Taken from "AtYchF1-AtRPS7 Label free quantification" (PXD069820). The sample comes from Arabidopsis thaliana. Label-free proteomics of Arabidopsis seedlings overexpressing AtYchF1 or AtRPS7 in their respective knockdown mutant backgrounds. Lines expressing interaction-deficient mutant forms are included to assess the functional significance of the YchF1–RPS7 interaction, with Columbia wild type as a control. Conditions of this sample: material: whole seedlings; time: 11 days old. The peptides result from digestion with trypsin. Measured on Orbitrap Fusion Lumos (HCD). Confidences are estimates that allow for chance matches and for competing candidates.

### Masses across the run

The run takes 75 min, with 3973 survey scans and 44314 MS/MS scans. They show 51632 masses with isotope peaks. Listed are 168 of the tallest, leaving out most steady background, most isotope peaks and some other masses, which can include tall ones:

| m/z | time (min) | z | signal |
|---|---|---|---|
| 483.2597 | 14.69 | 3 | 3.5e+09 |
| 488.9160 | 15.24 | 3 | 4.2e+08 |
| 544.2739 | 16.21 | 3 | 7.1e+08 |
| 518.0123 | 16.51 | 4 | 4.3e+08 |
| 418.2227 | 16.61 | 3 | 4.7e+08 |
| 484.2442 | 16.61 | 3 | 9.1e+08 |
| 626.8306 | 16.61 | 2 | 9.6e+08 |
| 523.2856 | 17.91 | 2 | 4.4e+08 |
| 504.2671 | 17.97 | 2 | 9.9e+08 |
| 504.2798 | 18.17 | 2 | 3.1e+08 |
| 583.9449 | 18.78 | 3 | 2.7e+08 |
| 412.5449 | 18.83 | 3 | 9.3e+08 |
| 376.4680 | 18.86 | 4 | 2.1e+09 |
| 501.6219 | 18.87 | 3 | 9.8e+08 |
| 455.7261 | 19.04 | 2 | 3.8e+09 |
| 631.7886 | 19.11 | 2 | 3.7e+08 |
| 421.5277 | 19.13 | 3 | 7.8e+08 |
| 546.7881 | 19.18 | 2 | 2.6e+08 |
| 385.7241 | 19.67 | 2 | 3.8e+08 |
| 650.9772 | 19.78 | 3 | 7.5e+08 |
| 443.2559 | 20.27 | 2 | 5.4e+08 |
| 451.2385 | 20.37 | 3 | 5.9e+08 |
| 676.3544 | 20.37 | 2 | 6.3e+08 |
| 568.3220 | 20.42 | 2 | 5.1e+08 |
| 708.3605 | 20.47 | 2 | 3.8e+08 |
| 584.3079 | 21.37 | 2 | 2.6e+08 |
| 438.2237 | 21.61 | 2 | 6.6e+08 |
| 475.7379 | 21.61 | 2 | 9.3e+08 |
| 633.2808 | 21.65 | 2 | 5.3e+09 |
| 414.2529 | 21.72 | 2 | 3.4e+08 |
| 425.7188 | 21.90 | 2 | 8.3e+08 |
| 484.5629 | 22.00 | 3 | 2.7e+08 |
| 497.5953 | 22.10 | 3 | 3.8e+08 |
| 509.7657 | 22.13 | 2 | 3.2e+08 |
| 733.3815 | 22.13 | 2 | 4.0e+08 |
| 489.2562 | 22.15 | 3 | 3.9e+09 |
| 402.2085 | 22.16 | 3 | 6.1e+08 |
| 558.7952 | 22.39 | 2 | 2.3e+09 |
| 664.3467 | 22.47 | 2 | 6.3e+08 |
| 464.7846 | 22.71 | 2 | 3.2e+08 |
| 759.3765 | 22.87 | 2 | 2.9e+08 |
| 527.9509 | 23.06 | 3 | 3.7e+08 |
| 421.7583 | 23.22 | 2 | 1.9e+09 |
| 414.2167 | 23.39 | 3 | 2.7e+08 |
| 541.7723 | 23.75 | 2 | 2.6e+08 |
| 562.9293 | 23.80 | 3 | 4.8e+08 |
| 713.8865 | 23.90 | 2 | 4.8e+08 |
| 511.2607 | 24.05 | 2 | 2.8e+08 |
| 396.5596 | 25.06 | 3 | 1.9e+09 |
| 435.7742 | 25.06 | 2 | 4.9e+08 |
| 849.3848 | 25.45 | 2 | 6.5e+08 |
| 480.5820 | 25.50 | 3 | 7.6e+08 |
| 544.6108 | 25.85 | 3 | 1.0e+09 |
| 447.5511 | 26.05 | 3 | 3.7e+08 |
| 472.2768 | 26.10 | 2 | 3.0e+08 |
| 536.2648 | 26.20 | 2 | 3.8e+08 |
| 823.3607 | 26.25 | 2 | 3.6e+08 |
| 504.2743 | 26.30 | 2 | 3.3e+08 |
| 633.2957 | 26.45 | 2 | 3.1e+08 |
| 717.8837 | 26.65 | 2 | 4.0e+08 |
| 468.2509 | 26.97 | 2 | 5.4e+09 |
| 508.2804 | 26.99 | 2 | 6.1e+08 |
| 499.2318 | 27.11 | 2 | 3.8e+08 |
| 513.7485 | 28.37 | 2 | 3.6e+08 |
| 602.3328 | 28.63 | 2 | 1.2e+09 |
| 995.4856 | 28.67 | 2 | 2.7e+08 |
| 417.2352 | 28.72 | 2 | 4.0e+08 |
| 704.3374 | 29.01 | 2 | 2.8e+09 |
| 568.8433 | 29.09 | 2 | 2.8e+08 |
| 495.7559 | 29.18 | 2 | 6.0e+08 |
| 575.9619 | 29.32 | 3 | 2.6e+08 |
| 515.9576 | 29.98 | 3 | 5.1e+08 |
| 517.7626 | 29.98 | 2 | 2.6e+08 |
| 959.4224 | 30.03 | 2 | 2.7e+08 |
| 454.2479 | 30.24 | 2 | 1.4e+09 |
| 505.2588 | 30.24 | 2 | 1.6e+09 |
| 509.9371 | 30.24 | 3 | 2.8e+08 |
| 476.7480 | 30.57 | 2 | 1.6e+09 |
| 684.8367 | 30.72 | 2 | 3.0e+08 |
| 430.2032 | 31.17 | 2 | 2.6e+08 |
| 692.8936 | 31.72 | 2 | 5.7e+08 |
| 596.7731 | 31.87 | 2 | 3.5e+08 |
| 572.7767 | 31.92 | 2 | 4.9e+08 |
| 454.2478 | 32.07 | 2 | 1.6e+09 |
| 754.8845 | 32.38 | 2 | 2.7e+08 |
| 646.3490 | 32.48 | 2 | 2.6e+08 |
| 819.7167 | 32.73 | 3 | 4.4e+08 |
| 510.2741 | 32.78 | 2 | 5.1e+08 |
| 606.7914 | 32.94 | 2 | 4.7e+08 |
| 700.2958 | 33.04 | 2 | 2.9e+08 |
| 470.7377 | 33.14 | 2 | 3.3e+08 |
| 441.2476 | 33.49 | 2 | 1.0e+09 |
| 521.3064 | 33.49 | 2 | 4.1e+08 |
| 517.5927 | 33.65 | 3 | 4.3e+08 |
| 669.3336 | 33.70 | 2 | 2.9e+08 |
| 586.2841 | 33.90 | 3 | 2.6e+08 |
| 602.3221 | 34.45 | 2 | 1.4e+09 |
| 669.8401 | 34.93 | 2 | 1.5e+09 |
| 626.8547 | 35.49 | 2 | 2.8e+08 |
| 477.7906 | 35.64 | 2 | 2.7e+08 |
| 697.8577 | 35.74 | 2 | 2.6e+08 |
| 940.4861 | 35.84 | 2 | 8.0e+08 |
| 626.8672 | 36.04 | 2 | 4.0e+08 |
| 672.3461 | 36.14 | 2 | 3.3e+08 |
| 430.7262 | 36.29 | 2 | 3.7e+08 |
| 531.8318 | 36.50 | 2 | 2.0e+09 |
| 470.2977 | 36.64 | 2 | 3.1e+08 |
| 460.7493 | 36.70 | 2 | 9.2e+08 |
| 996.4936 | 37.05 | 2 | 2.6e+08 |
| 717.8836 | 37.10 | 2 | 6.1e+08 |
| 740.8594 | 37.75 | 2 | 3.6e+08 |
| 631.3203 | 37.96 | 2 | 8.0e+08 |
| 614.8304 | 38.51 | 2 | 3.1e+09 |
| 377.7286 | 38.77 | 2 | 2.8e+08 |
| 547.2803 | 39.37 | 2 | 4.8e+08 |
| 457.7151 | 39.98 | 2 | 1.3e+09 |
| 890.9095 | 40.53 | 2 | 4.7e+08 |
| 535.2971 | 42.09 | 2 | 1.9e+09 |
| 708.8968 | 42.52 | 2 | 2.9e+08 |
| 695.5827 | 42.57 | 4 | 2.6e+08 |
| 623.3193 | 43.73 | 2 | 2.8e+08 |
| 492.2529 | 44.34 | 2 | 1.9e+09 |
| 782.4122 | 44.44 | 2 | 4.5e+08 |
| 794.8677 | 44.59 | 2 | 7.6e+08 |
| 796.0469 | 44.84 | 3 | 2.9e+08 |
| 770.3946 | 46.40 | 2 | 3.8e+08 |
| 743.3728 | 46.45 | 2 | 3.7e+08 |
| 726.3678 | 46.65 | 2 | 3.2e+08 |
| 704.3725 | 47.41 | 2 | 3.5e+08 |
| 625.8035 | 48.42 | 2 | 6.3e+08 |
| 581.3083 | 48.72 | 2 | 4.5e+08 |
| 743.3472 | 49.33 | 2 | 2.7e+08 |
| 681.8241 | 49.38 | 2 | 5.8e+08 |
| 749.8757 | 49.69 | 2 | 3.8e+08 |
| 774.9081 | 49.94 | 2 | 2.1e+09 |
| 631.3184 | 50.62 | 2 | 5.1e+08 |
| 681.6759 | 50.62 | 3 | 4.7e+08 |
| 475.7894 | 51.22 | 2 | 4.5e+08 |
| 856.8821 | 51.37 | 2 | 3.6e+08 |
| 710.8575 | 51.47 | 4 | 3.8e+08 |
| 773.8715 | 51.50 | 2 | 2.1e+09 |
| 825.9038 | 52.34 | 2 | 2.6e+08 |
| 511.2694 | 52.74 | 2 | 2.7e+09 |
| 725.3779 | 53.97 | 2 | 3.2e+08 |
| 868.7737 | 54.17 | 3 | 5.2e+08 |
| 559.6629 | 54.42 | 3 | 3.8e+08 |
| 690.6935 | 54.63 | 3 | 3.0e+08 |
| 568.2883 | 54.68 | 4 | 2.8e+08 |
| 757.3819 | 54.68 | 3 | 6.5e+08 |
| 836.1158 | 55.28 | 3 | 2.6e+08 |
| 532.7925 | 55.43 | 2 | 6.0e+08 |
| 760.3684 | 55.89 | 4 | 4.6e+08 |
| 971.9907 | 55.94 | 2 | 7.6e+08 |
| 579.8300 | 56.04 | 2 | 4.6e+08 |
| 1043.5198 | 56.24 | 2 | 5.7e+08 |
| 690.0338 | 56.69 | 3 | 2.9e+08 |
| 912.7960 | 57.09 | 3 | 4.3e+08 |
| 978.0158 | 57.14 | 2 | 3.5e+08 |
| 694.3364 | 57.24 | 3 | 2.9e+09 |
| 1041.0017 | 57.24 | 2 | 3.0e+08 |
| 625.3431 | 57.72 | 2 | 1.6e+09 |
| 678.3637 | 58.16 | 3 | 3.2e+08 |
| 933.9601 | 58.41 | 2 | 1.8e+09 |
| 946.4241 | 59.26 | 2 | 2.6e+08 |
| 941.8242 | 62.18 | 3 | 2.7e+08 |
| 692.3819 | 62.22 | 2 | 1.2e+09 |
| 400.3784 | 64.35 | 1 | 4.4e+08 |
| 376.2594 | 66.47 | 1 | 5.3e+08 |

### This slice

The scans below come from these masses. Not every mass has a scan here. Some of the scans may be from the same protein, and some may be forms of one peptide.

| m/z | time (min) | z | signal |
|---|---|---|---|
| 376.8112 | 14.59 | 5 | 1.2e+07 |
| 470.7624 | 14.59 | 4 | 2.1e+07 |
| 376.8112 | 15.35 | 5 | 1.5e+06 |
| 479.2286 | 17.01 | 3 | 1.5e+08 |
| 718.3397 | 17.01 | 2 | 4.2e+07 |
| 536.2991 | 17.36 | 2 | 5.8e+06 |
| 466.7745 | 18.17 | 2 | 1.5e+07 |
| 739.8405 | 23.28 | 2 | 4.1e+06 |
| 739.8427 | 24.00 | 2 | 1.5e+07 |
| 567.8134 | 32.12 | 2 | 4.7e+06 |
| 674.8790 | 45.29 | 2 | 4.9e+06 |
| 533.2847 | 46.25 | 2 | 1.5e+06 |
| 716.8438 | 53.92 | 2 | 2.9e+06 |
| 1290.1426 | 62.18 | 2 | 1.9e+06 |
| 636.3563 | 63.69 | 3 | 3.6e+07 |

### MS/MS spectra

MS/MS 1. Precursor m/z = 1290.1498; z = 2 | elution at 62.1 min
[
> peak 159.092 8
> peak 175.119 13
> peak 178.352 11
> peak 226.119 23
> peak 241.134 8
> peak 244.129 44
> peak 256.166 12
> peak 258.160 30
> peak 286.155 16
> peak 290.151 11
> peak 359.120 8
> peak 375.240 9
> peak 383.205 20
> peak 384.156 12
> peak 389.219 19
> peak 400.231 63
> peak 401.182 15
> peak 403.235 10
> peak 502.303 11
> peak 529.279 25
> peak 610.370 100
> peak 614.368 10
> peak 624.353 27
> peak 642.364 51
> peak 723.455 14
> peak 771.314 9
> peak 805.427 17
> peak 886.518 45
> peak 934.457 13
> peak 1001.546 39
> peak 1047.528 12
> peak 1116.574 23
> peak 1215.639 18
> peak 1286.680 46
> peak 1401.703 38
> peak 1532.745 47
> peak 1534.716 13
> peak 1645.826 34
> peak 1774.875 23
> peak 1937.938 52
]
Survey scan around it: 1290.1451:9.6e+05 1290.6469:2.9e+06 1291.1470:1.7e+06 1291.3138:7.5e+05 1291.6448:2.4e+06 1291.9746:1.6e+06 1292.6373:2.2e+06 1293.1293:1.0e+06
Best match: WVDKIYELMDAVDDYIPIPQR
Posterior probability: 99%
From: Elongation factor Tu, chloroplastic (TUFA, P17745)
Matched peaks: {"159.092": "imm(W)", "175.119": "y1", "226.119": "int PQ", "244.129": "int DK", "258.160": "a2", "286.155": "b2", "383.205": "y3-NH3", "400.231": "y3", "401.182": "b3", "529.279": "b4", "610.370": "y5", "614.368": "a5", "624.353": "b5-H2O", "642.364": "b5", "723.455": "y6", "805.427": "b6", "886.518": "y7", "1001.546": "y8", "1116.574": "y9", "1215.639": "y10", "1286.680": "y11", "1401.703": "y12", "1532.745": "y13", "1645.826": "y14", "1774.875": "y15", "1937.938": "y16"}

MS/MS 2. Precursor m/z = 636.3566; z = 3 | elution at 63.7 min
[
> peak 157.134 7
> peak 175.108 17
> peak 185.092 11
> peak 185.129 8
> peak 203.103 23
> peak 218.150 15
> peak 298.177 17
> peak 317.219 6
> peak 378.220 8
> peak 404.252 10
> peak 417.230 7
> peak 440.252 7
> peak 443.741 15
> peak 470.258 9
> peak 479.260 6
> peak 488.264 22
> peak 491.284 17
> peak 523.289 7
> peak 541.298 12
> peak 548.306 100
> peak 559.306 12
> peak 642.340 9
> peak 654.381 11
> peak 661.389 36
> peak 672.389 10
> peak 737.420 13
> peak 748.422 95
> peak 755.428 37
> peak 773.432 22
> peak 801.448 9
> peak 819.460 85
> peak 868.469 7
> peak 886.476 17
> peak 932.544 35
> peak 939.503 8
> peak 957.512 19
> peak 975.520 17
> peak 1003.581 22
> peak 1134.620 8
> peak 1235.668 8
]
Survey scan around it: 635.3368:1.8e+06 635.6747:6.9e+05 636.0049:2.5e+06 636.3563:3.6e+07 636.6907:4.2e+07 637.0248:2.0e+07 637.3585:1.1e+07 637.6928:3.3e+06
Best match: TTLTAALTMALASIGSSVAK
Posterior probability: 99%
From: Elongation factor Tu, chloroplastic (TUFA, P17745)
Matched peaks: {"157.134": "int AL-CO", "175.108": "a2", "185.092": "b2-H2O", "185.129": "int AL", "203.103": "b2", "218.150": "y2", "298.177": "b3-H2O", "317.219": "y3", "404.252": "y4", "470.258": "b5-H2O", "491.284": "y5", "541.298": "b6-H2O", "548.306": "y6", "559.306": "b6", "654.381": "b7-H2O", "661.389": "y7", "672.389": "b7", "748.422": "y8", "755.428": "b8-H2O", "801.448": "y9-H2O", "819.460": "y9", "886.476": "b9-H2O", "932.544": "y10", "957.512": "b10-H2O", "975.520": "b10", "1003.581": "y11", "1134.620": "y12", "1235.668": "y13"}

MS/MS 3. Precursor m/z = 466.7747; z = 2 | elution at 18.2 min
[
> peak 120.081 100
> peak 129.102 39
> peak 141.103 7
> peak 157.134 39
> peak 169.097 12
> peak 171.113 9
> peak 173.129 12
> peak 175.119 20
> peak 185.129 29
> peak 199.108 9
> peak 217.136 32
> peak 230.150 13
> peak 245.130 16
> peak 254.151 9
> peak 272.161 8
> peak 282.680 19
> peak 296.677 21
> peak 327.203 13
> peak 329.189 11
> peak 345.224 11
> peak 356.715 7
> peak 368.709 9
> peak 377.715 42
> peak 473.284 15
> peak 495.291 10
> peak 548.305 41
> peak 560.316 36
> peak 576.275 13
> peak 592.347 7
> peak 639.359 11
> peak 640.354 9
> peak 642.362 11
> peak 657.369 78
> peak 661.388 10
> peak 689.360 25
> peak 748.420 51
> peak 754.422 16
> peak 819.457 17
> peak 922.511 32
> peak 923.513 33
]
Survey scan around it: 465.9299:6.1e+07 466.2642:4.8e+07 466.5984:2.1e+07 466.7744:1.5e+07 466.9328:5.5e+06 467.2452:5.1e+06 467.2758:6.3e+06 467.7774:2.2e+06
Compared with scan 2, the neutral mass is about 974.51 Da lighter. The peaks in common include scan 2's y6, y7, y8 and y9.
Best match: LASIGSSVAK
Posterior probability: 90%
From: Elongation factor Tu, chloroplastic (TUFA, P17745)
Matched peaks: {"129.102": "y1-H2O", "157.134": "a2", "185.129": "b2", "254.151": "b3-H2O", "272.161": "b3", "548.305": "y6", "661.388": "y7", "748.420": "y8", "819.457": "y9"}

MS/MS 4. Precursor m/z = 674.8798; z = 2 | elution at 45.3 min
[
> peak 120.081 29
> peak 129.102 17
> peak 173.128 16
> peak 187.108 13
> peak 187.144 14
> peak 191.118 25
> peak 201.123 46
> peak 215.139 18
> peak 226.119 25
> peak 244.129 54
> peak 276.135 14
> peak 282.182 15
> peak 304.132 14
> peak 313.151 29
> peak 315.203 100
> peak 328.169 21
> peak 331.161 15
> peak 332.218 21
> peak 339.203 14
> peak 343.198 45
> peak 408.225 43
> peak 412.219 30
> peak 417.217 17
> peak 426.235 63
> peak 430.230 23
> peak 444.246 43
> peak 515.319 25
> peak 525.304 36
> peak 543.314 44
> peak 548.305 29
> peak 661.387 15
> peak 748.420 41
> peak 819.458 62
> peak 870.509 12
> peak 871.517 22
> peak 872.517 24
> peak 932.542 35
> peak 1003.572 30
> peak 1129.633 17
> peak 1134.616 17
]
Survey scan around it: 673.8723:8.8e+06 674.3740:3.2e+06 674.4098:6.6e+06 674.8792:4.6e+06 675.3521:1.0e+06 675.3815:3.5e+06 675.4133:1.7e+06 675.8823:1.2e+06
Compared with scan 3, the neutral mass is about 416.21 Da heavier. Shared peaks include scan 3's y6, y7, y8 and y9.
Best match: LTMALASIGSSVAK
Posterior probability: 99%
From: Elongation factor Tu, chloroplastic (TUFA, P17745)
Matched peaks: {"129.102": "y1-H2O", "187.144": "a2", "201.123": "y2-NH3", "215.139": "b2", "304.132": "int TMA", "328.169": "b3-H2O", "331.161": "int GSSV", "343.198": "int ALAS", "417.217": "b4", "548.305": "y6", "661.387": "y7", "748.420": "y8", "819.458": "y9", "932.542": "y10", "1003.572": "y11", "1134.616": "y12"}

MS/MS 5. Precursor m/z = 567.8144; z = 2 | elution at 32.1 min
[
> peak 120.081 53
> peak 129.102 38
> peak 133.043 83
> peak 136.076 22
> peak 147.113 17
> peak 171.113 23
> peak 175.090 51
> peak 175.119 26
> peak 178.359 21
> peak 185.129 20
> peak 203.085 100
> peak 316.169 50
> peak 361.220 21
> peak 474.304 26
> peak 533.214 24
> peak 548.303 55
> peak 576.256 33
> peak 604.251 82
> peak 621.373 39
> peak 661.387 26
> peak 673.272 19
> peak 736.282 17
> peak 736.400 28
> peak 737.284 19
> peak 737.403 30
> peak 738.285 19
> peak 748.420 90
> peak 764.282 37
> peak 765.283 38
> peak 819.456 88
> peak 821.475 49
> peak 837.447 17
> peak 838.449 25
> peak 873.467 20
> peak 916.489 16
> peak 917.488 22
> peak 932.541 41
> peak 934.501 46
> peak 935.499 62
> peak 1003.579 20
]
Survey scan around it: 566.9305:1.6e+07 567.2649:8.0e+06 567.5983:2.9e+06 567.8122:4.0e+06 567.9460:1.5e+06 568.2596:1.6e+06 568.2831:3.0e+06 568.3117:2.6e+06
Compared with scan 3, the neutral mass is about 202.08 Da heavier. Shared peaks include scan 3's y6, y7, y8 and y9.
Best match: MALASIGSSVAK
Posterior probability: 99%
From: Elongation factor Tu, chloroplastic (TUFA, P17745)
Matched peaks: {"129.102": "y1-H2O", "147.113": "y1", "175.090": "a2", "203.085": "b2", "316.169": "b3", "548.303": "y6", "661.387": "y7", "748.420": "y8", "819.456": "y9", "932.541": "y10", "1003.579": "y11"}

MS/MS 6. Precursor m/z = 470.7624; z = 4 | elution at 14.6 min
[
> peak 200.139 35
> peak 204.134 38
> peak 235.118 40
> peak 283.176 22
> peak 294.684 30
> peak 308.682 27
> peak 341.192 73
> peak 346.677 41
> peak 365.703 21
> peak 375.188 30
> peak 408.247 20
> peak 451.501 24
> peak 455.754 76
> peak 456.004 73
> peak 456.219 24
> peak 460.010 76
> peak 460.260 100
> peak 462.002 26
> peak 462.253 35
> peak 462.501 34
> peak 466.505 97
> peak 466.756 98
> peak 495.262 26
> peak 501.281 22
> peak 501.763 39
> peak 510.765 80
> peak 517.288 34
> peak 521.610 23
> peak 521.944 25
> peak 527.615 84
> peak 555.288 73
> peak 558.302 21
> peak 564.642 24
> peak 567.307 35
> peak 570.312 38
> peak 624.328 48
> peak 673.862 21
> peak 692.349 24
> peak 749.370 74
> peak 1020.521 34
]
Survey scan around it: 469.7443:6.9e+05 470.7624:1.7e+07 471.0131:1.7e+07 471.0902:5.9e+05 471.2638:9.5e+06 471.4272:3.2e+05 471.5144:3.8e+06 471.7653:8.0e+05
Best match: [Carbamyl]-KKPHVNIGTIGHVDHGK
Posterior probability: 45%
Lower-ranked matches: KK[Carbamyl]PHVNIGTIGHVDHGK 25%; K[Carbamyl]KPHVNIGTIGHVDHGK 15%
From: Elongation factor Tu, chloroplastic (TUFA, P17745)
Matched peaks, assuming the first: {"204.134": "y2", "235.118": "int PH", "283.176": "b2-NH3", "308.682": "b5-NH3++", "341.192": "y3", "346.677": "y6++", "365.703": "b6-NH3++", "375.188": "y7++", "456.219": "y4", "466.505": "prec-NH3++++", "466.756": "prec-NH3++++ M+1", "495.262": "y14+++", "501.281": "b9-NH3++", "501.763": "y10-H2O++", "510.765": "y10++", "517.288": "b4-NH3", "527.615": "y15+++", "555.288": "y5", "558.302": "y11-H2O++", "567.307": "y11++", "570.312": "y16+++", "624.328": "y12++", "673.862": "y13++", "692.349": "y6", "749.370": "y7", "1020.521": "y10"}

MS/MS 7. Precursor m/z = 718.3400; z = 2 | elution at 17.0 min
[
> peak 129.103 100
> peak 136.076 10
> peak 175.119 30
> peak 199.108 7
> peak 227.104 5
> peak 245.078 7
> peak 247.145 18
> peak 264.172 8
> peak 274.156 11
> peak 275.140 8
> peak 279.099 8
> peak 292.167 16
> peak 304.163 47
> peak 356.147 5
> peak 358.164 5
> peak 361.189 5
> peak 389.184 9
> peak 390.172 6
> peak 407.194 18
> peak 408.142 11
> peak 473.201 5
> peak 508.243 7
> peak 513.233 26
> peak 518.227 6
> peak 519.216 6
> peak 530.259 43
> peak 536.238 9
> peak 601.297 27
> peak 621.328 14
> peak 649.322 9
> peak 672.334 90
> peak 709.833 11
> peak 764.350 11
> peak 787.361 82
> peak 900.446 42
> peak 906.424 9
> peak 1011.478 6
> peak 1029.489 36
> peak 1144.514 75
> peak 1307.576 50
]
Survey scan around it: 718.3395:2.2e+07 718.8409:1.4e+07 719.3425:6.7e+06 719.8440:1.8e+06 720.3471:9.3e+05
Best match: KYDEIDAAPEER
Posterior probability: 99%
From: Elongation factor Tu, chloroplastic (TUFA, P17745)
Matched peaks: {"136.076": "imm(Y)", "175.119": "y1", "199.108": "int PE-CO", "227.104": "int PE", "245.078": "int DE", "264.172": "a2", "274.156": "b2-H2O", "275.140": "b2-NH3", "279.099": "int YD", "292.167": "b2", "304.163": "y2", "356.147": "int PEE", "358.164": "int DEI", "389.184": "b3-H2O", "390.172": "b3-NH3", "407.194": "b3", "408.142": "int YDE", "508.243": "a4", "513.233": "y4-NH3", "518.227": "b4-H2O", "519.216": "b4-NH3", "530.259": "y4", "536.238": "b4", "601.297": "y5", "621.328": "a5", "649.322": "b5", "672.334": "y6", "709.833": "prec-NH3++", "764.350": "b6", "787.361": "y7", "900.446": "y8", "906.424": "b8", "1011.478": "y9-H2O", "1029.489": "y9", "1144.514": "y10", "1307.576": "y11"}

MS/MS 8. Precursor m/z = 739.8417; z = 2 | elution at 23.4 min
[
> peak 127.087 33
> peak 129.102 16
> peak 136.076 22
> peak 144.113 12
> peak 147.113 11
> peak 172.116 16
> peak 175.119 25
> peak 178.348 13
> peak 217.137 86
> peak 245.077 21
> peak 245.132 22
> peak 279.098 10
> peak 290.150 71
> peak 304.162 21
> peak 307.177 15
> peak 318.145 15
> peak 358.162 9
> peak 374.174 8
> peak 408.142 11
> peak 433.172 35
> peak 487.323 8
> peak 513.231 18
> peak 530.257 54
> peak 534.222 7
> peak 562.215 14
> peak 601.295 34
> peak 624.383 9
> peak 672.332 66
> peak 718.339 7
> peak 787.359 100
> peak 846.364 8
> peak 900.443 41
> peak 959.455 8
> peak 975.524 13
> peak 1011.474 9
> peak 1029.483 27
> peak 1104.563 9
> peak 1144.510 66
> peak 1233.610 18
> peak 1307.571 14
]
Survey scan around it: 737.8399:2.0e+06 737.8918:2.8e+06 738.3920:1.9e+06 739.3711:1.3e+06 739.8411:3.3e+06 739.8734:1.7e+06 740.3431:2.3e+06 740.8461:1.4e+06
Relative to scan 7, this peptide measures about 43.00 Da heavier. The peaks in common include scan 7's y4, y5, y6, y7, y8, y9, y10 and y11.
Best match: [Carbamyl]-KYDEIDAAPEER
Posterior probability: 80%
Lower-ranked matches: K[Carbamyl]YDEIDAAPEER 10%
From: Elongation factor Tu, chloroplastic (TUFA, P17745)
Matched peaks, assuming the first: {"136.076": "imm(Y)", "144.113": "a1", "175.119": "y1", "245.077": "int DE", "279.098": "int YD", "304.162": "y2", "307.177": "a2", "318.145": "b2-NH3", "358.162": "int DEI", "408.142": "int YDE", "433.172": "b3-NH3", "513.231": "y4-NH3", "530.257": "y4", "562.215": "b4-NH3", "601.295": "y5", "672.332": "y6", "787.359": "y7", "900.443": "y8", "1011.474": "y9-H2O", "1029.483": "y9", "1144.510": "y10", "1307.571": "y11"}

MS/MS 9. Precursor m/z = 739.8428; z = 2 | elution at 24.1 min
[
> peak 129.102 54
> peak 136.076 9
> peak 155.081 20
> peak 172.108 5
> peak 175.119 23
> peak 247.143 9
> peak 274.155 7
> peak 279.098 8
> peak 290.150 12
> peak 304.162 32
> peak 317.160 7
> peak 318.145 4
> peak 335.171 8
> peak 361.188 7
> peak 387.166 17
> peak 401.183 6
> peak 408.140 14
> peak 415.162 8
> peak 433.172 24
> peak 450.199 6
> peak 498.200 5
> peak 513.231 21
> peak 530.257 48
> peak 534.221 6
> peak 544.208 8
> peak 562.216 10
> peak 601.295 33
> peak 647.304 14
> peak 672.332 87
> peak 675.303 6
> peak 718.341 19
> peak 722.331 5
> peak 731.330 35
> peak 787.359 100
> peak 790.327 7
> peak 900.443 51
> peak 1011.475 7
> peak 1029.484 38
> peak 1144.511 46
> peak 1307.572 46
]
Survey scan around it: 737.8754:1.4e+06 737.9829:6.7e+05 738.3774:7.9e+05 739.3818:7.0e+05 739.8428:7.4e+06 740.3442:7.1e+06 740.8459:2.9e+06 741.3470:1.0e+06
Relative to scan 7, the neutral mass is about 43.01 Da heavier. Shared peaks include scan 7's y4, y5, y6, y7, y8, y9, y10 and y11. Shifted by that mass: that scan's b2 to 335.171, b3 to 450.199.
Best match: [Carbamyl]-KYDEIDAAPEER
Posterior probability: 90%
From: Elongation factor Tu, chloroplastic (TUFA, P17745)
Matched peaks: {"136.076": "imm(Y)", "172.108": "b1", "175.119": "y1", "279.098": "int YD", "304.162": "y2", "317.160": "b2-H2O", "318.145": "b2-NH3", "335.171": "b2", "408.140": "int YDE", "433.172": "b3-NH3", "450.199": "b3", "513.231": "y4-NH3", "530.257": "y4", "562.216": "b4-NH3", "601.295": "y5", "672.332": "y6", "675.303": "b5-NH3", "731.330": "prec-NH3++", "787.359": "y7", "790.327": "b6-NH3", "900.443": "y8", "1011.475": "y9-H2O", "1029.484": "y9", "1144.511": "y10", "1307.572": "y11"}

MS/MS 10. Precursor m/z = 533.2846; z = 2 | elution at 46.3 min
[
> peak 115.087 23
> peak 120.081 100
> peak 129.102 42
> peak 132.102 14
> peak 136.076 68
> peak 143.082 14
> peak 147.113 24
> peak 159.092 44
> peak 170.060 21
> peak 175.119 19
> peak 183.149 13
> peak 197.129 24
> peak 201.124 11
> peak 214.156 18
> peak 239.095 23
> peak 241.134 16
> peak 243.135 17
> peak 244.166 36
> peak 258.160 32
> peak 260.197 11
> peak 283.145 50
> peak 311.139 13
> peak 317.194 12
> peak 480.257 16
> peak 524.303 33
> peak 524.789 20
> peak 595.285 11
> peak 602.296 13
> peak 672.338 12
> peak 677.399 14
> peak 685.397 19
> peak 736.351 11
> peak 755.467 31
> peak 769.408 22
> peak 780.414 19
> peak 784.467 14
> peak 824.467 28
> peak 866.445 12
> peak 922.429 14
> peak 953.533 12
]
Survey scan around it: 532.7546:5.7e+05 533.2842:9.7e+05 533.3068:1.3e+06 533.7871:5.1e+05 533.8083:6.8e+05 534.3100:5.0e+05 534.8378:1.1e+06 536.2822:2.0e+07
Best match: WVDKIYEL
Posterior probability: 50%
Lower-ranked matches: other 50%
From: Elongation factor Tu, chloroplastic (TUFA, P17745), if the peptide is right
Matched peaks: {"132.102": "y1", "136.076": "imm(Y)", "159.092": "imm(W)", "243.135": "y2-H2O", "258.160": "a2", "780.414": "y6"}

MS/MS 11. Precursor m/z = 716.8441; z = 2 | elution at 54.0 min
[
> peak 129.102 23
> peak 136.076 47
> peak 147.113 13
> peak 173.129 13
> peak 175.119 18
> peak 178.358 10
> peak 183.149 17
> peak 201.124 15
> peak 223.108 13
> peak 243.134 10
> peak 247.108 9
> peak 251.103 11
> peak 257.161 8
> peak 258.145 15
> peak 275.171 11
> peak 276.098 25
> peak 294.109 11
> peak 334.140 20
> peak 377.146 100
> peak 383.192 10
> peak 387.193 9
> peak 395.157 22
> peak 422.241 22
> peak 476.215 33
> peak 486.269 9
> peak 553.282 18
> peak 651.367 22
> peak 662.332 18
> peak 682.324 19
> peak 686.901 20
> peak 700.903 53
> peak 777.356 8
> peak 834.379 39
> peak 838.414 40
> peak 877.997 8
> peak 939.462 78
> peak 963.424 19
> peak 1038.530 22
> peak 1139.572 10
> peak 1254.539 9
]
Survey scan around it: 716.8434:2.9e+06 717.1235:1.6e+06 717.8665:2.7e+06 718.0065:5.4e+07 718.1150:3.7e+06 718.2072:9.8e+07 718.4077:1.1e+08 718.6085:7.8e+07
Best match: [Carbamyl]-SYTVTGVEMFQK
Posterior probability: 90%
From: Elongation factor Tu, chloroplastic (TUFA, P17745)
Matched peaks: {"129.102": "y1-H2O", "136.076": "imm(Y)", "147.113": "y1", "173.129": "int TV-CO", "201.124": "int TV", "257.161": "y2-H2O", "258.145": "y2-NH3", "275.171": "y2", "276.098": "b2-H2O", "294.109": "b2", "377.146": "b3-H2O", "395.157": "b3", "422.241": "y3", "476.215": "b4-H2O", "553.282": "y4", "682.324": "y5", "838.414": "y7", "939.462": "y8", "1038.530": "y9", "1139.572": "y10"}

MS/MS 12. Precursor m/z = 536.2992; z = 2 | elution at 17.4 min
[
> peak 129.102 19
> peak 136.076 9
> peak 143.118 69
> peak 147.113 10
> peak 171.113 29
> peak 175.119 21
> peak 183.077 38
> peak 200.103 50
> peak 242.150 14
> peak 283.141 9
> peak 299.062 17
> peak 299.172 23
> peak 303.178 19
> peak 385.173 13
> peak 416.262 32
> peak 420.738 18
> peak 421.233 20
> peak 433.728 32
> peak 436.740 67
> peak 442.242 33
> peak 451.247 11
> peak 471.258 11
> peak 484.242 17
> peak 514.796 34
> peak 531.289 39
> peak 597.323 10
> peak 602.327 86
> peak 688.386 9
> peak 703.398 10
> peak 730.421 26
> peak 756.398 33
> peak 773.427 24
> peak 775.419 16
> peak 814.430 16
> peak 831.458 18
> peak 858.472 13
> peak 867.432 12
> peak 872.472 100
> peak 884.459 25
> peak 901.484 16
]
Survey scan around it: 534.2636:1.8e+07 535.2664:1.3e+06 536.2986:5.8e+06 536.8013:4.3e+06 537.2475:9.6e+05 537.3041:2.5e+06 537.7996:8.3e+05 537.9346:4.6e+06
Best match: GIQK[Carbamyl]ADIQR
Posterior probability: 90%
From: Elongation factor Tu, chloroplastic (TUFA, P17745)
Matched peaks: {"143.118": "a2", "171.113": "b2", "175.119": "y1", "242.150": "int IQ", "299.172": "b3", "303.178": "y2", "416.262": "y3", "442.242": "y7-H2O++", "451.247": "y7++", "471.258": "int K[Carbamyl]ADI", "531.289": "y4", "602.327": "y5", "756.398": "y6-NH3", "773.427": "y6", "884.459": "y7-NH3", "901.484": "y7"}

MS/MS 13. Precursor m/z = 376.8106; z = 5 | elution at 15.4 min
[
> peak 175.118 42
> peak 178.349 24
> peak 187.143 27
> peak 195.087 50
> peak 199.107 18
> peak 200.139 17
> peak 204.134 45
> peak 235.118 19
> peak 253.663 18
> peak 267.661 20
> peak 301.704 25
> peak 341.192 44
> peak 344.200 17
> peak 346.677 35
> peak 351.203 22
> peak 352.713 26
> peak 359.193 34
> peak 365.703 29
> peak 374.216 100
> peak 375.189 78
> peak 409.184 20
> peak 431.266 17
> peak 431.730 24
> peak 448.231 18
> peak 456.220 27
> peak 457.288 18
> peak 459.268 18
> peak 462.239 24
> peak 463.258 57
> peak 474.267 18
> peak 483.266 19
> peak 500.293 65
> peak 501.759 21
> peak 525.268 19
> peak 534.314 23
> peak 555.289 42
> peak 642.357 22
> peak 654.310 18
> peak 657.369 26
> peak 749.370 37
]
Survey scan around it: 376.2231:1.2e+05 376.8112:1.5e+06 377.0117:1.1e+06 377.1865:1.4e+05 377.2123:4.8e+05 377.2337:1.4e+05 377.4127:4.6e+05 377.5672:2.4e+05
Best match: [Carbamyl]-KKPHVNIGTIGHVDHGK
Posterior probability: 50%
Lower-ranked matches: K[Carbamyl]KPHVNIGTIGHVDHGK 25%; KK[Carbamyl]PHVNIGTIGHVDHGK 10%; other 15%
From: Elongation factor Tu, chloroplastic (TUFA, P17745)
Matched peaks, assuming the first: {"195.087": "int GH", "204.134": "y2", "235.118": "int PH", "267.661": "b4++", "341.192": "y3", "346.677": "y6++", "365.703": "b6-NH3++", "374.216": "b6++", "375.189": "y7++", "409.184": "int GHVD", "431.730": "y8++", "448.231": "int PHVN", "456.220": "y4", "459.268": "b8++", "501.759": "y10-H2O++", "534.314": "b4", "555.289": "y5", "749.370": "y7"}

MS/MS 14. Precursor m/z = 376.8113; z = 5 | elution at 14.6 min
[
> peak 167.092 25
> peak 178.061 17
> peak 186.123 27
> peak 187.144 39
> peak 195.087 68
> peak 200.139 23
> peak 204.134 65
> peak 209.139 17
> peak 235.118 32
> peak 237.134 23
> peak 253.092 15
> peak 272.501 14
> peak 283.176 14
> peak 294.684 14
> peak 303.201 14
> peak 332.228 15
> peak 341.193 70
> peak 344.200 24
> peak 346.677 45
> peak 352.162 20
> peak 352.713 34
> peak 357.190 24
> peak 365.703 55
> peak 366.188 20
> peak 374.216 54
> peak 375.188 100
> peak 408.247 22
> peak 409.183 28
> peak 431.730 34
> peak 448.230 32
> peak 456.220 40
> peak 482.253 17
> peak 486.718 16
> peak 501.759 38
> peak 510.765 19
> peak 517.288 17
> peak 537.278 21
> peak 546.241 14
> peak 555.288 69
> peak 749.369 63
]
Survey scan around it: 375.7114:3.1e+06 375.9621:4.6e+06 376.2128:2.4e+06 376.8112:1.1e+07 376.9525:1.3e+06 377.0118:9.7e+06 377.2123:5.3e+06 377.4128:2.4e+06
Best match: [Carbamyl]-KKPHVNIGTIGHVDHGK
Posterior probability: 60%
Lower-ranked matches: K[Carbamyl]KPHVNIGTIGHVDHGK 15%; KK[Carbamyl]PHVNIGTIGHVDHGK 10%
From: Elongation factor Tu, chloroplastic (TUFA, P17745)
Matched peaks, assuming the first: {"167.092": "int GH-CO", "186.123": "y2-H2O", "195.087": "int GH", "204.134": "y2", "209.139": "int HV-CO", "235.118": "int PH", "237.134": "int HV", "253.092": "int DH", "283.176": "b2-NH3", "341.193": "y3", "346.677": "y6++", "352.162": "int HVD", "365.703": "b6-NH3++", "374.216": "b6++", "375.188": "y7++", "409.183": "int GHVD", "431.730": "y8++", "448.230": "int PHVN", "456.220": "y4", "482.253": "y9++", "501.759": "y10-H2O++", "510.765": "y10++", "517.288": "b4-NH3", "537.278": "y5-H2O", "555.288": "y5", "749.369": "y7"}

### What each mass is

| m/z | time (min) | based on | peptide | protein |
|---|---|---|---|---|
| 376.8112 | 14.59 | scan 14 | [Carbamyl]-KKPHVNIGTIGHVDHGK (site uncertain) | TUFA |
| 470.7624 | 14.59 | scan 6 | [Carbamyl]-KKPHVNIGTIGHVDHGK (site uncertain) | TUFA |
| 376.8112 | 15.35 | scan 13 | [Carbamyl]-KKPHVNIGTIGHVDHGK (site uncertain) | TUFA |
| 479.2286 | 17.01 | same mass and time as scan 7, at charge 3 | KYDEIDAAPEER | TUFA |
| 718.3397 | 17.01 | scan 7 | KYDEIDAAPEER | TUFA |
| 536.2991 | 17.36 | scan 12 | GIQK[Carbamyl]ADIQR | TUFA |
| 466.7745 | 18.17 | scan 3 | LASIGSSVAK | TUFA |
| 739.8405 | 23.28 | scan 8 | [Carbamyl]-KYDEIDAAPEER (site uncertain) | TUFA |
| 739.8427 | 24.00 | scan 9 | [Carbamyl]-KYDEIDAAPEER | TUFA |
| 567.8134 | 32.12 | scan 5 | MALASIGSSVAK | TUFA |
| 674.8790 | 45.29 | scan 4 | LTMALASIGSSVAK | TUFA |
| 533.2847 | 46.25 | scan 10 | WVDKIYEL (uncertain) | TUFA, if the peptide is right |
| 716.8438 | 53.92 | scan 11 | [Carbamyl]-SYTVTGVEMFQK | TUFA |
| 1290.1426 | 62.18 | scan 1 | WVDKIYELMDAVDDYIPIPQR | TUFA |
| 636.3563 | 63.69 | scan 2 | TTLTAALTMALASIGSSVAK | TUFA |

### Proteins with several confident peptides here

- Scans 1, 2, 3, 4, 5, 6, 7, 8, 9, 11, 12, 13 and 14: 9 peptides of Elongation factor Tu, chloroplastic (TUFA, P17745). These scans cover residues 76-124, 262-282, 330-341 and 358-366 of its 476 residues. Scan 10 may belong here too.